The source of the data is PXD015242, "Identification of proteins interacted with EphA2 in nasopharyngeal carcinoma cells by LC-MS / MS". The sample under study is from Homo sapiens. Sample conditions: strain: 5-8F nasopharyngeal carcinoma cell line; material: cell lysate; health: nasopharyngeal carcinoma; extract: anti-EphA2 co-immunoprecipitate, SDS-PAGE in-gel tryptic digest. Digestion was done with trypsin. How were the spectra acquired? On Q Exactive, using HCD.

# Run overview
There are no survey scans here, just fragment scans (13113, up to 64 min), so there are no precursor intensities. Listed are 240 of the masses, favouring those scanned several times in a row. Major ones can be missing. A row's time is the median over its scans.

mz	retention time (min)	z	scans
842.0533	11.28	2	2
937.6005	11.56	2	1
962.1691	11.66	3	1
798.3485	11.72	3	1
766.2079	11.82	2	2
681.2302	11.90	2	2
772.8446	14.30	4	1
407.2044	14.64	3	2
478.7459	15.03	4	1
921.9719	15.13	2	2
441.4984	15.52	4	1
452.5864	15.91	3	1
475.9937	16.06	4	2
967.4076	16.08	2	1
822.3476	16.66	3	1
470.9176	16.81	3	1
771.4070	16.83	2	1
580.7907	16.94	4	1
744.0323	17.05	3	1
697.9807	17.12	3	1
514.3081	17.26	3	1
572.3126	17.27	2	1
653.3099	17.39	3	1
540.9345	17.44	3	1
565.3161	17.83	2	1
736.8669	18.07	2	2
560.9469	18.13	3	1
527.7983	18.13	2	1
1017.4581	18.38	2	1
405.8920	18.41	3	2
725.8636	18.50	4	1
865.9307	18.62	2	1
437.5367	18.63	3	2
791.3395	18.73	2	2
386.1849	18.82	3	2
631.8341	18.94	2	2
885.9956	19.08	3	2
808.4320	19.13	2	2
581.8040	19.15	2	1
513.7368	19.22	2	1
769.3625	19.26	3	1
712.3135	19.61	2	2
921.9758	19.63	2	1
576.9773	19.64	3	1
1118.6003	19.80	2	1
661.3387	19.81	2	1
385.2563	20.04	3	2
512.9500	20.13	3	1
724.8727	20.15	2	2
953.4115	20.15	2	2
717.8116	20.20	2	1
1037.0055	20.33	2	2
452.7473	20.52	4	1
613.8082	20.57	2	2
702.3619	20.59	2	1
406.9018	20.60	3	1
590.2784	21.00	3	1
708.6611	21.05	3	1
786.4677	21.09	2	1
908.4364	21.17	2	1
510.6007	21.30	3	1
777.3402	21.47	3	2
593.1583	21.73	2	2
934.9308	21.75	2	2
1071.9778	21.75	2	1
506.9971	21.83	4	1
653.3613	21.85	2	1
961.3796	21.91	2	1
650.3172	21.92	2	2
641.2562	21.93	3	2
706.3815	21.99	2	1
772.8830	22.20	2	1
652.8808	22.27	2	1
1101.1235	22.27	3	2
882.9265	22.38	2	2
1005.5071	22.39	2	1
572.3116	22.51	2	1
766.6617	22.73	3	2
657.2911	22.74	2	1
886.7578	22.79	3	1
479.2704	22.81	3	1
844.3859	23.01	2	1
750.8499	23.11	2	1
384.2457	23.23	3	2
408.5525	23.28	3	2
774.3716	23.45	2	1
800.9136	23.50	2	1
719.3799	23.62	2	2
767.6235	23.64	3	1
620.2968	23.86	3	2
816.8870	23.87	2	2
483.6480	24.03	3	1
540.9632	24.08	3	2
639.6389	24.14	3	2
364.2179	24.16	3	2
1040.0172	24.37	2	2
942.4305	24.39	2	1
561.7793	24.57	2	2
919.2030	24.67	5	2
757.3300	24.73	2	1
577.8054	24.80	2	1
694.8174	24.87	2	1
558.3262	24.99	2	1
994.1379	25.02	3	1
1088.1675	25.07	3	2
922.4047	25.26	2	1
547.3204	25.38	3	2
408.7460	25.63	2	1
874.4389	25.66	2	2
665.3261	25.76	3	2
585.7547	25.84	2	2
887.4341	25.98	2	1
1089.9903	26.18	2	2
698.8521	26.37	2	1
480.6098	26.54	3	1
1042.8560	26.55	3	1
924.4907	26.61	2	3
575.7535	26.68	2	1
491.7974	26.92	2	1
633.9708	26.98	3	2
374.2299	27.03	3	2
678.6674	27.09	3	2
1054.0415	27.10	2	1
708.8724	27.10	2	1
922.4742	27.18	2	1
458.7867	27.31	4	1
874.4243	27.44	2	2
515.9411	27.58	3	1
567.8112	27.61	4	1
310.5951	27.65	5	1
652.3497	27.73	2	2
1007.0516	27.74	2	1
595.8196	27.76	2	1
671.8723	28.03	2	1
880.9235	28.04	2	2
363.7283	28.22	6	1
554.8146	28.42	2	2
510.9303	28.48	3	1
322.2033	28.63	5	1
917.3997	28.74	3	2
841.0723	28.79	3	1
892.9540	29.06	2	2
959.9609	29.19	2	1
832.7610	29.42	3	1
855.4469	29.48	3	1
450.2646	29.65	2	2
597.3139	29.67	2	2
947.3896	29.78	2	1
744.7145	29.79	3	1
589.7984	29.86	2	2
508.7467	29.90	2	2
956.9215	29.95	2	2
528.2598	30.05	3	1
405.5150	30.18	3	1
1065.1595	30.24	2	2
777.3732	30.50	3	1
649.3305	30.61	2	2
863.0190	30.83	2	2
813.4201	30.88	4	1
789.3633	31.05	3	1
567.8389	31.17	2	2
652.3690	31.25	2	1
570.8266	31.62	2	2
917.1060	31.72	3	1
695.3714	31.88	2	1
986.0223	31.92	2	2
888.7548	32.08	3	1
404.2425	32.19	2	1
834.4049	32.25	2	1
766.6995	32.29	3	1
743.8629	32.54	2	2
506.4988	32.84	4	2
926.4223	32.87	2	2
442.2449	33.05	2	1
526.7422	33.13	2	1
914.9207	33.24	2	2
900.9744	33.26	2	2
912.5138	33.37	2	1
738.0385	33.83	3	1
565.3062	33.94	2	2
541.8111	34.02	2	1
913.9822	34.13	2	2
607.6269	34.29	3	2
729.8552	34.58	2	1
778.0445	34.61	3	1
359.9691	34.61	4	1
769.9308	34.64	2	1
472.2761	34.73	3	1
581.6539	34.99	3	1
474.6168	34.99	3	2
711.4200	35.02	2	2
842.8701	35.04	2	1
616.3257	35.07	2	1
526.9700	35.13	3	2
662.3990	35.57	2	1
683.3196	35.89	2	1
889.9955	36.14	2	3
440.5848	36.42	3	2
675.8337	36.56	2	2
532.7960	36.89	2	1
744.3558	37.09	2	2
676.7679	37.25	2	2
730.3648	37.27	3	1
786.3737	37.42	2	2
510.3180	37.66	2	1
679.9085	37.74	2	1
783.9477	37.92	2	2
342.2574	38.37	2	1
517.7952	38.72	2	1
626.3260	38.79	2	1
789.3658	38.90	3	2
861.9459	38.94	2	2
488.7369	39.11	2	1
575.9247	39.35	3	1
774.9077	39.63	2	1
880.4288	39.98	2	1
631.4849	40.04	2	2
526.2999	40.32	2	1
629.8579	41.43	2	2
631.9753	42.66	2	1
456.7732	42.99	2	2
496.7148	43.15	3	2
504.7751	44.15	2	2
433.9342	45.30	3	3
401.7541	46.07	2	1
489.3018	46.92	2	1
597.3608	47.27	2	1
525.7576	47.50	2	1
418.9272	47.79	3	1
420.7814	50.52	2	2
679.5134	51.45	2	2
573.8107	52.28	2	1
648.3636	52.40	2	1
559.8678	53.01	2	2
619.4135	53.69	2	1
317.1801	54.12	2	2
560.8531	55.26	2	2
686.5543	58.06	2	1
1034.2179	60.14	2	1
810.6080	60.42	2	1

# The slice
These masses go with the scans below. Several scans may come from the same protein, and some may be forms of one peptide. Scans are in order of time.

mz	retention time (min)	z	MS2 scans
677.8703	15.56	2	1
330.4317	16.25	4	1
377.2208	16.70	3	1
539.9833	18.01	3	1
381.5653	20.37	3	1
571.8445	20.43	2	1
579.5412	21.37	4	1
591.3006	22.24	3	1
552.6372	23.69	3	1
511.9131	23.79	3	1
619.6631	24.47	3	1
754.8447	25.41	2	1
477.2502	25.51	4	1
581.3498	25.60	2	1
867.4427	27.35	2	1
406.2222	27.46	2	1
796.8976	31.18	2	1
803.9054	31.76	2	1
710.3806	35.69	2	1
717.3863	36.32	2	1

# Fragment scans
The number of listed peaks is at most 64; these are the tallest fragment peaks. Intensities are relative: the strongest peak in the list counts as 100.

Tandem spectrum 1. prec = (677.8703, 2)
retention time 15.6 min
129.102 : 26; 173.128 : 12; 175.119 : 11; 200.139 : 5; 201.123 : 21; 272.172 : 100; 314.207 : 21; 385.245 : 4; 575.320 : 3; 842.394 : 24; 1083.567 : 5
Candidate sequences:
1. SILAKPSSSPDPR (very strong)
Matched peaks: 175.119: y1+, 272.172: y2+, 842.394: y8+, 201.123: b2+, 314.207: b3+, 385.245: b4+, 1083.567: b11+, 173.128: a2+, 200.139: internal AK

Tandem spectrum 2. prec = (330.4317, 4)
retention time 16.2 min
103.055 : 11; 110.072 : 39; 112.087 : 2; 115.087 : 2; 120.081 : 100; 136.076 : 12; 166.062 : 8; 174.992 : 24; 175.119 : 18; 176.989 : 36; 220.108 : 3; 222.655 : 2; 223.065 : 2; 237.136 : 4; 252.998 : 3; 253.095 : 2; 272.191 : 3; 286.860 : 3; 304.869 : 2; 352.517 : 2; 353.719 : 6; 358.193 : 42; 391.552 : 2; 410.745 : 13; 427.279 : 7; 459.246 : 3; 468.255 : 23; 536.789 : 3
Candidate sequences:
1. FVHDNYVIRR (very strong)
Matched peaks: 175.119: y1+, 222.655: y3++, 272.191: y4++, 353.719: y5++, 410.745: y6++, 468.255: y7++, 536.789: y8++, 358.193: y8+++, 427.279: y3-NH3+, 459.246: y7-H2O++, 237.136: internal VH, 253.095: internal HD, 110.072: imm H, 112.087: imm R-NH3, 120.081: imm F, 136.076: imm Y

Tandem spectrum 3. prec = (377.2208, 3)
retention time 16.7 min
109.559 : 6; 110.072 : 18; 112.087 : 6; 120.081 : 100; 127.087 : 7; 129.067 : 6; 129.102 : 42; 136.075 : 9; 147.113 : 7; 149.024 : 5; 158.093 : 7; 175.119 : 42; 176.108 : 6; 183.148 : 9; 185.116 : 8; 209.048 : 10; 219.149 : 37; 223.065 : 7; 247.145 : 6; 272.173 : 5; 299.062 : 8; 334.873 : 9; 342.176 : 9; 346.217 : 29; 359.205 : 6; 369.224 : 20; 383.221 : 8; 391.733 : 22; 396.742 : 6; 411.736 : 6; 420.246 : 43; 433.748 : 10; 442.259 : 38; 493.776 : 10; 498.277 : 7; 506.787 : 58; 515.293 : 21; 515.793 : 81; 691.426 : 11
Candidate sequences:
1. VFTPR[Methyl]GVPSR (strong)
Matched peaks: 175.119: y1+, 359.205: y3+, 515.293: y5+, 391.733: y7++, 442.259: y8++, 515.793: y9++, 247.145: b2+, 158.093: y1-NH3+, 342.176: y3-NH3+, 383.221: y7-NH3++, 433.748: y8-NH3++, 506.787: y9-H2O++, 219.149: a2+, 369.224: internal TPR[Methyl], 112.087: imm R-NH3, 120.081: imm F

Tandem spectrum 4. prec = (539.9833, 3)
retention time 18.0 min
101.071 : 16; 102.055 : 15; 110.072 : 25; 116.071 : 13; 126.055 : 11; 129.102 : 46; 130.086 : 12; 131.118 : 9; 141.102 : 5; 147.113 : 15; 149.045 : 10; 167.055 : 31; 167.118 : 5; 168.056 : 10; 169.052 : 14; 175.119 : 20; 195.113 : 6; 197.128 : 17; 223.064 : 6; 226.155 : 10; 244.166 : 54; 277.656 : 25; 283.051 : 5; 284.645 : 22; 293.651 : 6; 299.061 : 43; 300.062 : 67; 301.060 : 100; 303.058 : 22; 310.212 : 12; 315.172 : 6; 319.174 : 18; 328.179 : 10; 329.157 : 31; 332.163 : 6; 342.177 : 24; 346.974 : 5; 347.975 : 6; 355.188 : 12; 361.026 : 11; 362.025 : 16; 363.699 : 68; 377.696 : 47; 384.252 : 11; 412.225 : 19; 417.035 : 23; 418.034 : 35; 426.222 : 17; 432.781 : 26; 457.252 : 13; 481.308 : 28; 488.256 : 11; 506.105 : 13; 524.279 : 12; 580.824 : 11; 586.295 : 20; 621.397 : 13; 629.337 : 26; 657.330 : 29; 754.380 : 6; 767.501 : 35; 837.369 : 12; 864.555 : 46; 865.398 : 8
Candidate sequences:
1. RGDKEAPPPVLLTPK (very strong)
Matched peaks: 147.113: y1+, 244.166: y2+, 767.501: y7+, 384.252: y7++, 864.555: y8+, 432.781: y8++, 481.308: y9++, 329.157: b3+, 457.252: b4+, 586.295: b5+, 293.651: b5++, 657.330: b6+, 754.380: b7+, 377.696: b7++, 426.222: b8++, 524.279: b10++, 580.824: b11++, 129.102: y1-H2O+, 130.086: y1-NH3+, 226.155: y2-H2O+, 284.645: b5-H2O++, 629.337: a6+, 310.212: internal PVL, 621.397: internal PPVLLT, 102.055: imm E

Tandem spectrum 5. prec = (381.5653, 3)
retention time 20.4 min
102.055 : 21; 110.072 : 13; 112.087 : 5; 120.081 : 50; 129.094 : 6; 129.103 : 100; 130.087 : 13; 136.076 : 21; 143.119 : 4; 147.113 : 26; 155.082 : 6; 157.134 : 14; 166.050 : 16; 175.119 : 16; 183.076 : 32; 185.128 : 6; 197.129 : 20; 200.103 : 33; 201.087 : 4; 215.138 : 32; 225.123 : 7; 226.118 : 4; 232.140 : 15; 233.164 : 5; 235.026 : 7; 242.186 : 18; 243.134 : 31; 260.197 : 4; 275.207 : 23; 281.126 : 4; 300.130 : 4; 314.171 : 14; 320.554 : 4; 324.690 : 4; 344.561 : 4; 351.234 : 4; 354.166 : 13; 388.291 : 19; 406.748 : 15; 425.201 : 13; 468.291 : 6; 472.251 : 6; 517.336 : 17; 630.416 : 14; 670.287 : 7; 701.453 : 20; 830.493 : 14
Candidate sequences:
1. AQLEALELKK (very strong)
Matched peaks: 147.113: y1+, 275.207: y2+, 388.291: y3+, 517.336: y4+, 630.416: y5+, 701.453: y6+, 351.234: y6++, 830.493: y7+, 200.103: b2+, 129.103: y1-H2O+, 130.087: y1-NH3+, 406.748: y7-H2O++, 183.076: b2-NH3+, 425.201: b4-NH3+, 314.171: internal LEA, 102.055: imm E

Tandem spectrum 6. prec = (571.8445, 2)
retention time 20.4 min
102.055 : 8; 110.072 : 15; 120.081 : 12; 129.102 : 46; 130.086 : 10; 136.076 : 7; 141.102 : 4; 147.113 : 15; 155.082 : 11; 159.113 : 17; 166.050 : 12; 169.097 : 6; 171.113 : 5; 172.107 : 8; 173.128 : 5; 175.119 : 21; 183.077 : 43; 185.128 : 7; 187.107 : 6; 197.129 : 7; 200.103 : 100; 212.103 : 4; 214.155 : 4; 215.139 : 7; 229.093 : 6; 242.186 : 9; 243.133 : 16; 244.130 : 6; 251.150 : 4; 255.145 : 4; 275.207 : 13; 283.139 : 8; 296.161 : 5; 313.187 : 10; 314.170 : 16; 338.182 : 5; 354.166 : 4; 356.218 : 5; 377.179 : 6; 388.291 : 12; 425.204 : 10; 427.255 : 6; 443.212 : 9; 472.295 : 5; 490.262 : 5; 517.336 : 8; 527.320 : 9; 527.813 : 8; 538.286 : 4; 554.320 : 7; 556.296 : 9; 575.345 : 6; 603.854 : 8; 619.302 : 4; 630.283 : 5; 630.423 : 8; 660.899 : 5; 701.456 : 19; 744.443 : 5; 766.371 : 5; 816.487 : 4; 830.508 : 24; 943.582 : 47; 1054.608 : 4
The same neutral mass as scan 5, at another charge and at about the same time. Recurring here: scan 5's b2+, y1+, y2+, y3+, y4+, y5+ and y6+.
Candidate sequences:
1. AQLEALELKK (very strong)
Matched peaks: 147.113: y1+, 275.207: y2+, 388.291: y3+, 517.336: y4+, 630.423: y5+, 701.456: y6+, 943.582: y8+, 472.295: y8++, 200.103: b2+, 313.187: b3+, 129.102: y1-H2O+, 130.086: y1-NH3+, 1054.608: y9-NH3+, 527.320: y9-H2O++, 527.813: y9-NH3++, 183.077: b2-NH3+, 296.161: b3-NH3+, 425.204: b4-NH3+, 172.107: a2+, 185.128: internal AL, 215.139: internal LE-CO, 242.186: internal LK, 243.133: internal LE, 314.170: internal LEA, 356.218: internal LEL, 427.255: internal LEAL, 443.212: internal EALE, 102.055: imm E

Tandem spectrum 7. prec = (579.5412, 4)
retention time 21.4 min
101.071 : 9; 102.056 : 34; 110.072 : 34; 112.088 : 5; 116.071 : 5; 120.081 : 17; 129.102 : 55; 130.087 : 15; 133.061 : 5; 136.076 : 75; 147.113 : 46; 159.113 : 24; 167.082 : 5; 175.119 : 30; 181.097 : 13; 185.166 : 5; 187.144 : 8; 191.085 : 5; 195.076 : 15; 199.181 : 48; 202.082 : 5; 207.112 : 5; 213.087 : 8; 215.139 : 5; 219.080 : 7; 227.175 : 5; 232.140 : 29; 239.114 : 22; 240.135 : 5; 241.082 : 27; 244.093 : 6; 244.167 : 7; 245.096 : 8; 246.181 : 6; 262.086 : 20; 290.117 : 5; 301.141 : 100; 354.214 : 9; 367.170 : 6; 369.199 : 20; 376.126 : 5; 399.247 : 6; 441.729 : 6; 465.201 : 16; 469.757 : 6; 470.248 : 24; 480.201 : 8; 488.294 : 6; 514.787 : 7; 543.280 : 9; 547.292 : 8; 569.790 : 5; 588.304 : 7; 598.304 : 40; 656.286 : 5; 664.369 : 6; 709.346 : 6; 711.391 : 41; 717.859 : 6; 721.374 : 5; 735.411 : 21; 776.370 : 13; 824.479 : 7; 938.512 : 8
Candidate sequences:
1. IITHQAAM[Oxidation]AYNM[Oxidation]NLLQTHGR (very strong)
Matched peaks: 175.119: y1+, 232.140: y2+, 369.199: y3+, 470.248: y4+, 598.304: y5+, 711.391: y6+, 824.479: y7+, 938.512: y8+, 469.757: y8++, 543.280: y9++, 227.175: b2+, 664.369: b6+, 735.411: b7+, 441.729: b8++, 199.181: a2+, 290.117: internal AAM[Oxidation], 367.170: internal THQ, 376.126: internal NM[Oxidation]N, 101.071: imm Q, 110.072: imm H, 112.088: imm R-NH3, 136.076: imm Y

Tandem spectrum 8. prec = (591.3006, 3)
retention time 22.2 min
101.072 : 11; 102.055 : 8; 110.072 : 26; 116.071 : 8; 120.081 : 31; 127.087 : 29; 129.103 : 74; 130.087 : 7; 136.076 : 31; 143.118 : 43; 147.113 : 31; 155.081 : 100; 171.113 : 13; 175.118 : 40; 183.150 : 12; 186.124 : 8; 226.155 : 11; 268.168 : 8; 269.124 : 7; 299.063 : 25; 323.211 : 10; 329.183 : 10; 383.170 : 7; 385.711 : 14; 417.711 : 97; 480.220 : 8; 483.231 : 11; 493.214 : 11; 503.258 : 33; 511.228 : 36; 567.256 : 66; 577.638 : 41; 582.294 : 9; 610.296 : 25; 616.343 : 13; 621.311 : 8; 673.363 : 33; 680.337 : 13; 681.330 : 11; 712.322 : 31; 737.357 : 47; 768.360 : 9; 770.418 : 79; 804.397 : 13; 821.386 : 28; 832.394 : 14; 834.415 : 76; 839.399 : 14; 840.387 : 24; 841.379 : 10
Candidate sequences:
1. AVGTPGGGGGGAVPGISAM[Oxidation]SR (very strong)
Matched peaks: 175.118: y1+, 480.220: y4+, 567.256: y5+, 680.337: y6+, 737.357: y7+, 834.415: y8+, 417.711: y8++, 171.113: b2+, 329.183: b4+, 768.360: b11+, 839.399: b12+, 503.258: y5-CH4SO+, 616.343: y6-CH4SO+, 673.363: y7-CH4SO+, 770.418: y8-CH4SO+, 385.711: y8-CH4SO++, 821.386: b12-H2O+, 143.118: a2+, 269.124: internal PGGG, 383.170: internal PGGGGG

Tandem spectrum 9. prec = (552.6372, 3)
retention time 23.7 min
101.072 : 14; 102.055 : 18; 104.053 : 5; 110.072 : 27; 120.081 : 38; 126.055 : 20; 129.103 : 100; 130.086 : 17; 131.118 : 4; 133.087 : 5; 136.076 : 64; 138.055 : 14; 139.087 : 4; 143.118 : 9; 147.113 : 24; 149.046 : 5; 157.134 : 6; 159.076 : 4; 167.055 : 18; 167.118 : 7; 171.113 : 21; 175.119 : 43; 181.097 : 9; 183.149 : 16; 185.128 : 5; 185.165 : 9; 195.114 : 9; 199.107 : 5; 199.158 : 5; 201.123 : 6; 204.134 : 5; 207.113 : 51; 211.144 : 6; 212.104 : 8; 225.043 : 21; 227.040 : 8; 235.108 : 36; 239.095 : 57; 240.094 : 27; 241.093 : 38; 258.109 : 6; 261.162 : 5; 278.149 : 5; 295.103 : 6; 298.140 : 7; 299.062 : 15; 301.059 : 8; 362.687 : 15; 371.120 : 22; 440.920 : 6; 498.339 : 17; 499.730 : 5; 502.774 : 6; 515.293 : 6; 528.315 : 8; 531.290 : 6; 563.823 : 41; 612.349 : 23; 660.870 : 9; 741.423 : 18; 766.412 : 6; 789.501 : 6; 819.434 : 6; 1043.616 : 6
Candidate sequences:
1. AYTPPPPLGPHPNLGK (very strong)
Matched peaks: 147.113: y1+, 204.134: y2+, 528.315: y5+, 515.293: y10++, 563.823: y11++, 612.349: y12++, 660.870: y13++, 440.920: y13+++, 235.108: b2+, 129.103: y1-H2O+, 130.086: y1-NH3+, 207.113: a2+, 110.072: imm H, 136.076: imm Y

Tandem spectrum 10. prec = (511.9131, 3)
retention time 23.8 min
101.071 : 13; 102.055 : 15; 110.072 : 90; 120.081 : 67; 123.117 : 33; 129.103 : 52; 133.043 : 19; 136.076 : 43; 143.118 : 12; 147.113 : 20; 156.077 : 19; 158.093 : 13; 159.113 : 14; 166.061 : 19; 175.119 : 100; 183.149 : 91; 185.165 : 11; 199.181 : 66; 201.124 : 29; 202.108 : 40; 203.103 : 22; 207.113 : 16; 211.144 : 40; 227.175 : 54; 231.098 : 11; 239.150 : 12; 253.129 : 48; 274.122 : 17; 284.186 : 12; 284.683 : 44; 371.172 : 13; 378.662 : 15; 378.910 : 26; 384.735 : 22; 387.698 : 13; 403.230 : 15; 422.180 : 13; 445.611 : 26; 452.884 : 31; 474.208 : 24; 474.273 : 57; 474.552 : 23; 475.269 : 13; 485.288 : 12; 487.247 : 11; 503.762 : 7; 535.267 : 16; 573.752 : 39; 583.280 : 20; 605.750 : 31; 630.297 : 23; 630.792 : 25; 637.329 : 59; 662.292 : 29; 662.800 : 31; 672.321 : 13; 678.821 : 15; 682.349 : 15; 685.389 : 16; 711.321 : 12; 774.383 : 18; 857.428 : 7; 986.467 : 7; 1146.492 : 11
Candidate sequences:
1. LPLC[Carbamidomethyl]EM[Oxidation]HYALDR (very strong)
Matched peaks: 175.119: y1+, 403.230: y3+, 474.273: y4+, 637.329: y5+, 774.383: y6+, 387.698: y6++, 605.750: y9++, 662.292: y10++, 211.144: b2+, 158.093: y1-NH3+, 857.428: y7-CH4SO+, 986.467: y8-CH4SO+, 1146.492: y9-CH4SO+, 573.752: y9-CH4SO++, 630.297: y10-CH4SO++, 183.149: a2+, 371.172: internal PLC[Carbamidomethyl], 102.055: imm E, 110.072: imm H, 133.043: imm C(cam), 136.076: imm Y, 662.800: y10++ isotope

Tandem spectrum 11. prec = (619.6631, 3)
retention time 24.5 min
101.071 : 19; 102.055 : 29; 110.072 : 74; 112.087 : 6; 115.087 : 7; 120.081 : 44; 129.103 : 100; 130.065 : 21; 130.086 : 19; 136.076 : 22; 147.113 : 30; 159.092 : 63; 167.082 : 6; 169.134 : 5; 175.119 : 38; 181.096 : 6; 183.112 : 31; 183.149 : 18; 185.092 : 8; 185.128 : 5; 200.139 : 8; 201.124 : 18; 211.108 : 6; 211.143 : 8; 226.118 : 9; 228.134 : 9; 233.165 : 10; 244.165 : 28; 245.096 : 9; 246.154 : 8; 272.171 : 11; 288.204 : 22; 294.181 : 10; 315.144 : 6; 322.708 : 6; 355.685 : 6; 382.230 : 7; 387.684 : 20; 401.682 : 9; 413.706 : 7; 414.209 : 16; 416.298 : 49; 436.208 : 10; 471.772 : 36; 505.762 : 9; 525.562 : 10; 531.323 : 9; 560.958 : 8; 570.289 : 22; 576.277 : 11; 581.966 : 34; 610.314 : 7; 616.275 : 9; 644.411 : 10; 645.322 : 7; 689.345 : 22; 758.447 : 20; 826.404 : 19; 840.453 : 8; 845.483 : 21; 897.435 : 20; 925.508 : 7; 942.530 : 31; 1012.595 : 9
Candidate sequences:
1. LPM[Oxidation]NKEWPSNLDLRK (very strong)
Matched peaks: 147.113: y1+, 416.298: y3+, 531.323: y4+, 644.411: y5+, 322.708: y5++, 758.447: y6+, 845.483: y7+, 942.530: y8+, 471.772: y8++, 581.966: y14+++, 211.143: b2+, 129.103: y1-H2O+, 130.086: y1-NH3+, 200.139: y3-NH3++, 925.508: y8-NH3+, 294.181: b3-CH4SO+, 897.435: b7-H2O+, 183.149: a2+, 616.275: internal PM[Oxidation]NKE, 102.055: imm E, 112.087: imm R-NH3, 159.092: imm W

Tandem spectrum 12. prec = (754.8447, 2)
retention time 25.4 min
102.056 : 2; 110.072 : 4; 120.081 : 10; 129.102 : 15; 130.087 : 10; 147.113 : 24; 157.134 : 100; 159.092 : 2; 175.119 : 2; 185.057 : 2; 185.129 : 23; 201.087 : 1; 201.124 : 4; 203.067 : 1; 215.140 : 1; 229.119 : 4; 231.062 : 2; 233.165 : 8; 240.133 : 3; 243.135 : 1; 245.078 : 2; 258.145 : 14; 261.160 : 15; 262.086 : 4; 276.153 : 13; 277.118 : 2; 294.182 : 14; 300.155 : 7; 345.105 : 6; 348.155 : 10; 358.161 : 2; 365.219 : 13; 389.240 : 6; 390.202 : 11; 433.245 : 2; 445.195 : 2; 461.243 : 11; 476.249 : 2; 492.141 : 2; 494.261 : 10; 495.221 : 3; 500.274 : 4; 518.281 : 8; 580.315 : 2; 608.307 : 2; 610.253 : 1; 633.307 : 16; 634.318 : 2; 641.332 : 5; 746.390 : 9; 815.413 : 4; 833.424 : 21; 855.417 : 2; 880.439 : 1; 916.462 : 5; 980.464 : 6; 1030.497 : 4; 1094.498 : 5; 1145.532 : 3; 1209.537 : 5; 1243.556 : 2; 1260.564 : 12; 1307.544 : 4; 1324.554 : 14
Candidate sequences:
1. AIDDNM[Oxidation]SLDEIEK (very strong)
Matched peaks: 147.113: y1+, 276.153: y2+, 389.240: y3+, 518.281: y4+, 633.307: y5+, 746.390: y6+, 833.424: y7+, 980.464: y8+, 1094.498: y9+, 1209.537: y10+, 1324.554: y11+, 185.129: b2+, 300.155: b3+, 129.102: y1-H2O+, 130.087: y1-NH3+, 258.145: y2-H2O+, 500.274: y4-H2O+, 815.413: y7-H2O+, 916.462: y8-CH4SO+, 1145.532: y10-CH4SO+, 1260.564: y11-CH4SO+, 1307.544: y11-NH3+, 157.134: a2+, 201.124: internal SL, 203.067: internal DD-CO, 215.140: internal EI-CO, 229.119: internal ID, 231.062: internal DD, 243.135: internal EI, 245.078: internal DE, 262.086: internal NM[Oxidation], 345.105: internal DDN, 358.161: internal LDE, 445.195: internal SLDE, 492.141: internal DDNM[Oxidation], 102.056: imm E

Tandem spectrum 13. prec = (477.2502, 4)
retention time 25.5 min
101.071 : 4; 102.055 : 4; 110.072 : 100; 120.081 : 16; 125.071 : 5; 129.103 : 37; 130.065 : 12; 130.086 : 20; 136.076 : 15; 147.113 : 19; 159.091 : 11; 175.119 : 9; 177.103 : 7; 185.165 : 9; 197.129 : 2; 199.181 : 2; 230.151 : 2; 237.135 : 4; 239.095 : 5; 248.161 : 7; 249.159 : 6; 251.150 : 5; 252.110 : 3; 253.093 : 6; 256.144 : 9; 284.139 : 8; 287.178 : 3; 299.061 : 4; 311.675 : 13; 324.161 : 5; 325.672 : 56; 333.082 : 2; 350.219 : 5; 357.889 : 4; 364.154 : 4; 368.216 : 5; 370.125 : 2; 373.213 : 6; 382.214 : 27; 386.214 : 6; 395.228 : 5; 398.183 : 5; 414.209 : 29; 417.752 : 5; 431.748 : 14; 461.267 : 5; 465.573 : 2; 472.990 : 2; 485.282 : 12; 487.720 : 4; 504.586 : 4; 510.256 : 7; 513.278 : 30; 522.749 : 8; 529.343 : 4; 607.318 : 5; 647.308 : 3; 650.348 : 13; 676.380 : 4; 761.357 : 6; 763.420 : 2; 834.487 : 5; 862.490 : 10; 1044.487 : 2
Candidate sequences:
1. RGAEVHLVPWNHDFTK (very strong)
Matched peaks: 147.113: y1+, 248.161: y2+, 395.228: y3+, 510.256: y4+, 324.161: y5++, 761.357: y6+, 1044.487: y8+, 522.749: y8++, 414.209: b4+, 513.278: b5+, 325.672: b6++, 763.420: b7+, 382.214: b7++, 862.490: b8+, 431.748: b8++, 504.586: b13+++, 129.103: y1-H2O+, 130.086: y1-NH3+, 230.151: y2-H2O+, 373.213: b7-H2O++, 386.214: a4+, 485.282: a5+, 472.990: p-NH3++++, 197.129: internal VP, 237.135: internal VH, 251.150: internal HL, 252.110: internal NH, 253.093: internal HD, 256.144: internal PW-CO, 284.139: internal PW, 350.219: internal VHL, 398.183: internal PWN, 102.055: imm E, 110.072: imm H, 120.081: imm F, 159.091: imm W

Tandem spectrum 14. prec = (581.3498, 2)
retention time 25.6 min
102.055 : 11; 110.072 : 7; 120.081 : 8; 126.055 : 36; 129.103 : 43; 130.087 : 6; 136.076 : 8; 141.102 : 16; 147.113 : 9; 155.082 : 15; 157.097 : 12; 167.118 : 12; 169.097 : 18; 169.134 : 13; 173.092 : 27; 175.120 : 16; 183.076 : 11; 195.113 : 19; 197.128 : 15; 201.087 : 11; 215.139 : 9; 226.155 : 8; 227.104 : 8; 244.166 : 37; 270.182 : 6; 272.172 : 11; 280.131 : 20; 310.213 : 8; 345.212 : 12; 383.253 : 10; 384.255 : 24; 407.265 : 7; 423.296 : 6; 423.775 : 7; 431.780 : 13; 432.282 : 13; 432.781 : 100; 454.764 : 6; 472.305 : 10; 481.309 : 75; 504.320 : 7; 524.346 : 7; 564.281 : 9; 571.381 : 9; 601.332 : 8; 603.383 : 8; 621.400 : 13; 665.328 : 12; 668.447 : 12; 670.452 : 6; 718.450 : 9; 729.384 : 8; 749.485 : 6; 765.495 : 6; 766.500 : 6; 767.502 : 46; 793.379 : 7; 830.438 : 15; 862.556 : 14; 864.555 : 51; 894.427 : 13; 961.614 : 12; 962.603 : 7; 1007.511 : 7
Compared with scan 4, the neutral mass is about 456.24 Da lighter. The peaks in common include scan 4's y1+, y2+, y7+, y7++, y8+, y8++ and y9++. Moved by the same mass: scan 4's b6+ to 201.087 (b2+ here).
Candidate sequences:
1. EAPPPVLLTPK (very strong)
Matched peaks: 147.113: y1+, 244.166: y2+, 345.212: y3+, 571.381: y5+, 670.452: y6+, 767.502: y7+, 384.255: y7++, 864.555: y8+, 432.781: y8++, 961.614: y9+, 481.309: y9++, 201.087: b2+, 129.103: y1-H2O+, 130.087: y1-NH3+, 226.155: y2-H2O+, 749.485: y7-H2O+, 423.775: y8-H2O++, 472.305: y9-H2O++, 183.076: b2-H2O+, 280.131: b3-H2O+, 102.055: a1+, 173.092: a2+, 141.102: internal AP-CO, 167.118: internal PP-CO, 169.097: internal AP, 169.134: internal PV-CO, 195.113: internal PP, 197.128: internal PV, 215.139: internal LT, 310.213: internal PVL, 407.265: internal PPVL, 423.296: internal PVLL, 504.320: internal PPPVL, 524.346: internal PVLLT, 621.400: internal PPVLLT

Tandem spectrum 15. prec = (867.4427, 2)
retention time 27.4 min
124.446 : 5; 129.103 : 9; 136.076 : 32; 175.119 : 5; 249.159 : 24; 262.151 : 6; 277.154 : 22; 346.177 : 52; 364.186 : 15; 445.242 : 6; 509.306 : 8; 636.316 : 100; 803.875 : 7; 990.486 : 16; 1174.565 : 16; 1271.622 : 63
Candidate sequences:
1. YLSVPPSPNISTSESR (strong)
Matched peaks: 175.119: y1+, 262.151: y2+, 990.486: y9+, 1174.565: y11+, 1271.622: y12+, 636.316: y12++, 277.154: b2+, 364.186: b3+, 346.177: b3-H2O+, 445.242: b4-H2O+, 249.159: a2+, 136.076: imm Y

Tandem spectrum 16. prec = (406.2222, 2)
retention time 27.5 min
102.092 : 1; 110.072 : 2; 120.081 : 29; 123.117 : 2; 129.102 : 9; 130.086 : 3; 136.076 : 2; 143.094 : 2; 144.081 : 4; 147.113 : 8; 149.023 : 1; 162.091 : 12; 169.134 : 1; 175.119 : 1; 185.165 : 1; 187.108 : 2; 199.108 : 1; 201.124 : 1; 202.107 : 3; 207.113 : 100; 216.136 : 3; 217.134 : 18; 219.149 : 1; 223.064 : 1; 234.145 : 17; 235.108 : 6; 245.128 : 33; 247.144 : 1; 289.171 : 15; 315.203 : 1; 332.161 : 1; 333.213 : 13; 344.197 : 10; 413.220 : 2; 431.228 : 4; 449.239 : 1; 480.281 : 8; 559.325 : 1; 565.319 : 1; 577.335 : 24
Candidate sequences:
1. SFPFVSK (very strong)
Matched peaks: 147.113: y1+, 234.145: y2+, 333.213: y3+, 480.281: y4+, 577.335: y5+, 289.171: y5++, 235.108: b2+, 332.161: b3+, 129.102: y1-H2O+, 130.086: y1-NH3+, 216.136: y2-H2O+, 315.203: y3-H2O+, 559.325: y5-H2O+, 207.113: a2+, 187.108: internal VS, 217.134: internal FP-CO, 219.149: internal FV-CO, 245.128: internal FP, 247.144: internal FV, 344.197: internal PFV, 431.228: internal PFVS, 120.081: imm F

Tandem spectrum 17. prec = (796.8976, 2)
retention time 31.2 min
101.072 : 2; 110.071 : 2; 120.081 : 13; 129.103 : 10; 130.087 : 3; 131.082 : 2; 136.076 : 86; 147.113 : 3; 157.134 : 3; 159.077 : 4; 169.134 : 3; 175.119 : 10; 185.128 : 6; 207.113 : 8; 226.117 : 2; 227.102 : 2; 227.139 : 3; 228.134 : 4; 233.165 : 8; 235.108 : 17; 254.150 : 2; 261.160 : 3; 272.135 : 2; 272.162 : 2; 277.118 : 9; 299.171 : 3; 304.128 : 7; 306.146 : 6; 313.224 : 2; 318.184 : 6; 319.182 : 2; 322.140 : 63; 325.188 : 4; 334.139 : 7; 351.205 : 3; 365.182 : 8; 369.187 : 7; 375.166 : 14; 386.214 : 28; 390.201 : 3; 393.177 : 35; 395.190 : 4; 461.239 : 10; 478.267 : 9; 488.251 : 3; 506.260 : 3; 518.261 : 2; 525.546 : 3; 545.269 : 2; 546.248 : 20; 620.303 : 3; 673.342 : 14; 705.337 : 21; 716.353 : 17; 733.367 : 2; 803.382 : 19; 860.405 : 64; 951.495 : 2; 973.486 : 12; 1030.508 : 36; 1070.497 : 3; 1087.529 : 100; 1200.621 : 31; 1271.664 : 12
Candidate sequences:
1. SAYALGGLGSGIC[Carbamidomethyl]PNR (very strong)
Matched peaks: 175.119: y1+, 386.214: y3+, 546.248: y4+, 716.353: y6+, 803.382: y7+, 860.405: y8+, 973.486: y9+, 1030.508: y10+, 1087.529: y11+, 1200.621: y12+, 1271.664: y13+, 159.077: b2+, 322.140: b3+, 393.177: b4+, 506.260: b5+, 620.303: b7+, 272.135: y2-NH3+, 369.187: y3-NH3+, 1070.497: y11-NH3+, 304.128: b3-H2O+, 375.166: b4-H2O+, 488.251: b5-H2O+, 545.269: b6-H2O+, 131.082: a2+, 365.182: a4+, 478.267: a5+, 157.134: internal AL-CO, 185.128: internal AL, 207.113: internal AY-CO, 228.134: internal LGG, 235.108: internal AY, 299.171: internal ALGG, 306.146: internal AYA, 136.076: imm Y

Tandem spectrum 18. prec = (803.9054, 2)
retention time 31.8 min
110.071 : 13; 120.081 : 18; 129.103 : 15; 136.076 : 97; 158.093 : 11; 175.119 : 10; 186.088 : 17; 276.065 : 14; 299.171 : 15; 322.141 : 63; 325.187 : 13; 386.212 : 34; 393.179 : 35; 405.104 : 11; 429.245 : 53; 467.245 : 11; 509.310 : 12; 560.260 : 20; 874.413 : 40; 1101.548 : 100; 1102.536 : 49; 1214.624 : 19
Candidate sequences:
1. SAYALGGLGSGIC[Propionamide]PNR (weak)
Matched peaks: 175.119: y1+, 386.212: y3+, 560.260: y4+, 874.413: y8+, 1101.548: y11+, 1214.624: y12+, 322.141: b3+, 393.179: b4+, 158.093: y1-NH3+, 299.171: internal ALGG, 136.076: imm Y

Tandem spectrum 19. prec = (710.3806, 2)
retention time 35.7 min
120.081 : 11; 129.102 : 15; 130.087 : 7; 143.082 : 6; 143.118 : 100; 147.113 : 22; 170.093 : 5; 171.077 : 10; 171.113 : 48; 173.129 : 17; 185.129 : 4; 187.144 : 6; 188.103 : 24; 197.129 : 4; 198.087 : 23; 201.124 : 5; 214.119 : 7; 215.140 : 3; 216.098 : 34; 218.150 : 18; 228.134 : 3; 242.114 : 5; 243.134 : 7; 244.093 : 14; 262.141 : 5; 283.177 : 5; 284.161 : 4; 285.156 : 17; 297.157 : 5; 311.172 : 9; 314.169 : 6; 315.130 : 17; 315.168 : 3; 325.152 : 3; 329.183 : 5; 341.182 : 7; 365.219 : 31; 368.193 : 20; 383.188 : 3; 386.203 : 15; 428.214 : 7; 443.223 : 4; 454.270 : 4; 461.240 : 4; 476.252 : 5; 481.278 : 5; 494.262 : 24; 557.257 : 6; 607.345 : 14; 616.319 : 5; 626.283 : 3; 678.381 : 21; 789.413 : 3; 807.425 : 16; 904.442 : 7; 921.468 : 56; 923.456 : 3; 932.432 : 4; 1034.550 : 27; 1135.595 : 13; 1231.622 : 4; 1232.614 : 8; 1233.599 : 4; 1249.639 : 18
Candidate sequences:
1. AVNTLNEALEFAK (very strong)
Matched peaks: 147.113: y1+, 218.150: y2+, 365.219: y3+, 494.262: y4+, 607.345: y5+, 678.381: y6+, 807.425: y7+, 921.468: y8+, 461.240: y8++, 1034.550: y9+, 1135.595: y10+, 1249.639: y11+, 171.113: b2+, 285.156: b3+, 386.203: b4+, 129.102: y1-H2O+, 130.087: y1-NH3+, 201.124: y2-NH3+, 476.252: y4-H2O+, 789.413: y7-H2O+, 904.442: y8-NH3+, 1231.622: y11-H2O+, 1232.614: y11-NH3+, 616.319: y11-H2O++, 368.193: b4-H2O+, 481.278: b5-H2O+, 143.118: a2+, 185.129: internal AL, 187.144: internal TL-CO, 188.103: internal NT-CO, 197.129: internal TL-H2O, 198.087: internal NT-H2O, 214.119: internal VN, 215.140: internal TL, 216.098: internal NT, 228.134: internal LN, 243.134: internal LE, 244.093: internal NE, 297.157: internal VNT-H2O, 311.172: internal NTL-H2O, 314.169: internal EAL, 315.130: internal NEA, 315.168: internal VNT, 329.183: internal NTL, 428.214: internal LNEA, 443.223: internal NTLN, 120.081: imm F

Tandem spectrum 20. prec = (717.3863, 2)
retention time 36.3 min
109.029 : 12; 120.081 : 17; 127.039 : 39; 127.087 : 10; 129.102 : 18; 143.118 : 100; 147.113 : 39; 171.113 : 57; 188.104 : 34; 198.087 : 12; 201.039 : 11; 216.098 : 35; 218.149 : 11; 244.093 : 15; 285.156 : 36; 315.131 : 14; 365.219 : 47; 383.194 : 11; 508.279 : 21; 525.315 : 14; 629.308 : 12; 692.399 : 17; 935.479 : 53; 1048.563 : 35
Relative to scan 19, this peptide measures about 14.01 Da heavier. Recurring here: scan 19's b2+, b3+, y1+, y2+ and y3+. Shifted by that mass: that scan's y4+ to 508.279, y6+ to 692.399, y8+ to 935.479, y9+ to 1048.563.
Candidate sequences:
1. AVNTLNEALE[Methyl]FAK (strong)
Matched peaks: 147.113: y1+, 218.149: y2+, 365.219: y3+, 508.279: y4+, 692.399: y6+, 935.479: y8+, 1048.563: y9+, 171.113: b2+, 285.156: b3+, 129.102: y1-H2O+, 143.118: a2+, 188.104: internal NT-CO, 198.087: internal NT-H2O, 216.098: internal NT, 244.093: internal NE, 315.131: internal NEA, 120.081: imm F

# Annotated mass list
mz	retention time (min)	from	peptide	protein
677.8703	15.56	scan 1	SILAKPSSSPDPR	DIDO1
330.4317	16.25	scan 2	FVHDNYVIRR	CPS1
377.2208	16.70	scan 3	VFTPR[Methyl]GVPSR	PRRC2A
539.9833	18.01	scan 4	RGDKEAPPPVLLTPK	PRRC2A
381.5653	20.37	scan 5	AQLEALELKK	HELZ
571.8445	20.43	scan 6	AQLEALELKK	HELZ
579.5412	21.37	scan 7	IITHQAAM[Oxidation]AYNM[Oxidation]NLLQTHGR	HELZ
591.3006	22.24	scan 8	AVGTPGGGGGGAVPGISAM[Oxidation]SR	PRRC2A
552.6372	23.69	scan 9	AYTPPPPLGPHPNLGK	HELZ
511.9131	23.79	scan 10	LPLC[Carbamidomethyl]EM[Oxidation]HYALDR	HELZ
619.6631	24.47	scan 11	LPM[Oxidation]NKEWPSNLDLRK	CPS1
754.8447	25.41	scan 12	AIDDNM[Oxidation]SLDEIEK	CPS1
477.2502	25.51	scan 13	RGAEVHLVPWNHDFTK	CPS1
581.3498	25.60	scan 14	EAPPPVLLTPK	PRRC2A
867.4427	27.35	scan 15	YLSVPPSPNISTSESR	DIDO1
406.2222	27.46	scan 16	SFPFVSK	CPS1 (or a close relative)
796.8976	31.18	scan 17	SAYALGGLGSGIC[Carbamidomethyl]PNR	CPS1
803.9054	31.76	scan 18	SAYALGGLGSGIC[Propionamide]PNR (only a guess)	CPS1, if the peptide is right
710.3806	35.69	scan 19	AVNTLNEALEFAK	CPS1
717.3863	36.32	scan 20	AVNTLNEALE[Methyl]FAK	CPS1

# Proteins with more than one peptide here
- Scans 1 and 15: 2 peptides of Death-inducer obliterator 1 (DIDO1, Q9BTC0). These scans cover residues 1011-1039 of its 2240 residues.
- Scans 2, 11, 12, 13, 16, 17, 19 and 20: 7 peptides of Carbamoyl-phosphate synthase [ammonia], mitochondrial (CPS1, P31327). These scans cover residues 238-253, 588-603, 827-841, 857-869, 1108-1120, 1263-1269 and 1445-1454 of its 1500 residues. 1 of the peptides could also come from a close relative. Scan 18 may belong here too.
- Scans 3, 4, 8 and 14: 4 peptides of Protein PRRC2A (PRRC2A, P48634). These scans cover residues 1160-1169 and 1335-1370 of its 2157 residues.
- Scans 5, 6, 7, 9 and 10: 4 peptides of Probable helicase with zinc finger domain (HELZ, P42694). These scans cover residues 598-609, 1087-1096, 1161-1176 and 1226-1245 of its 1942 residues.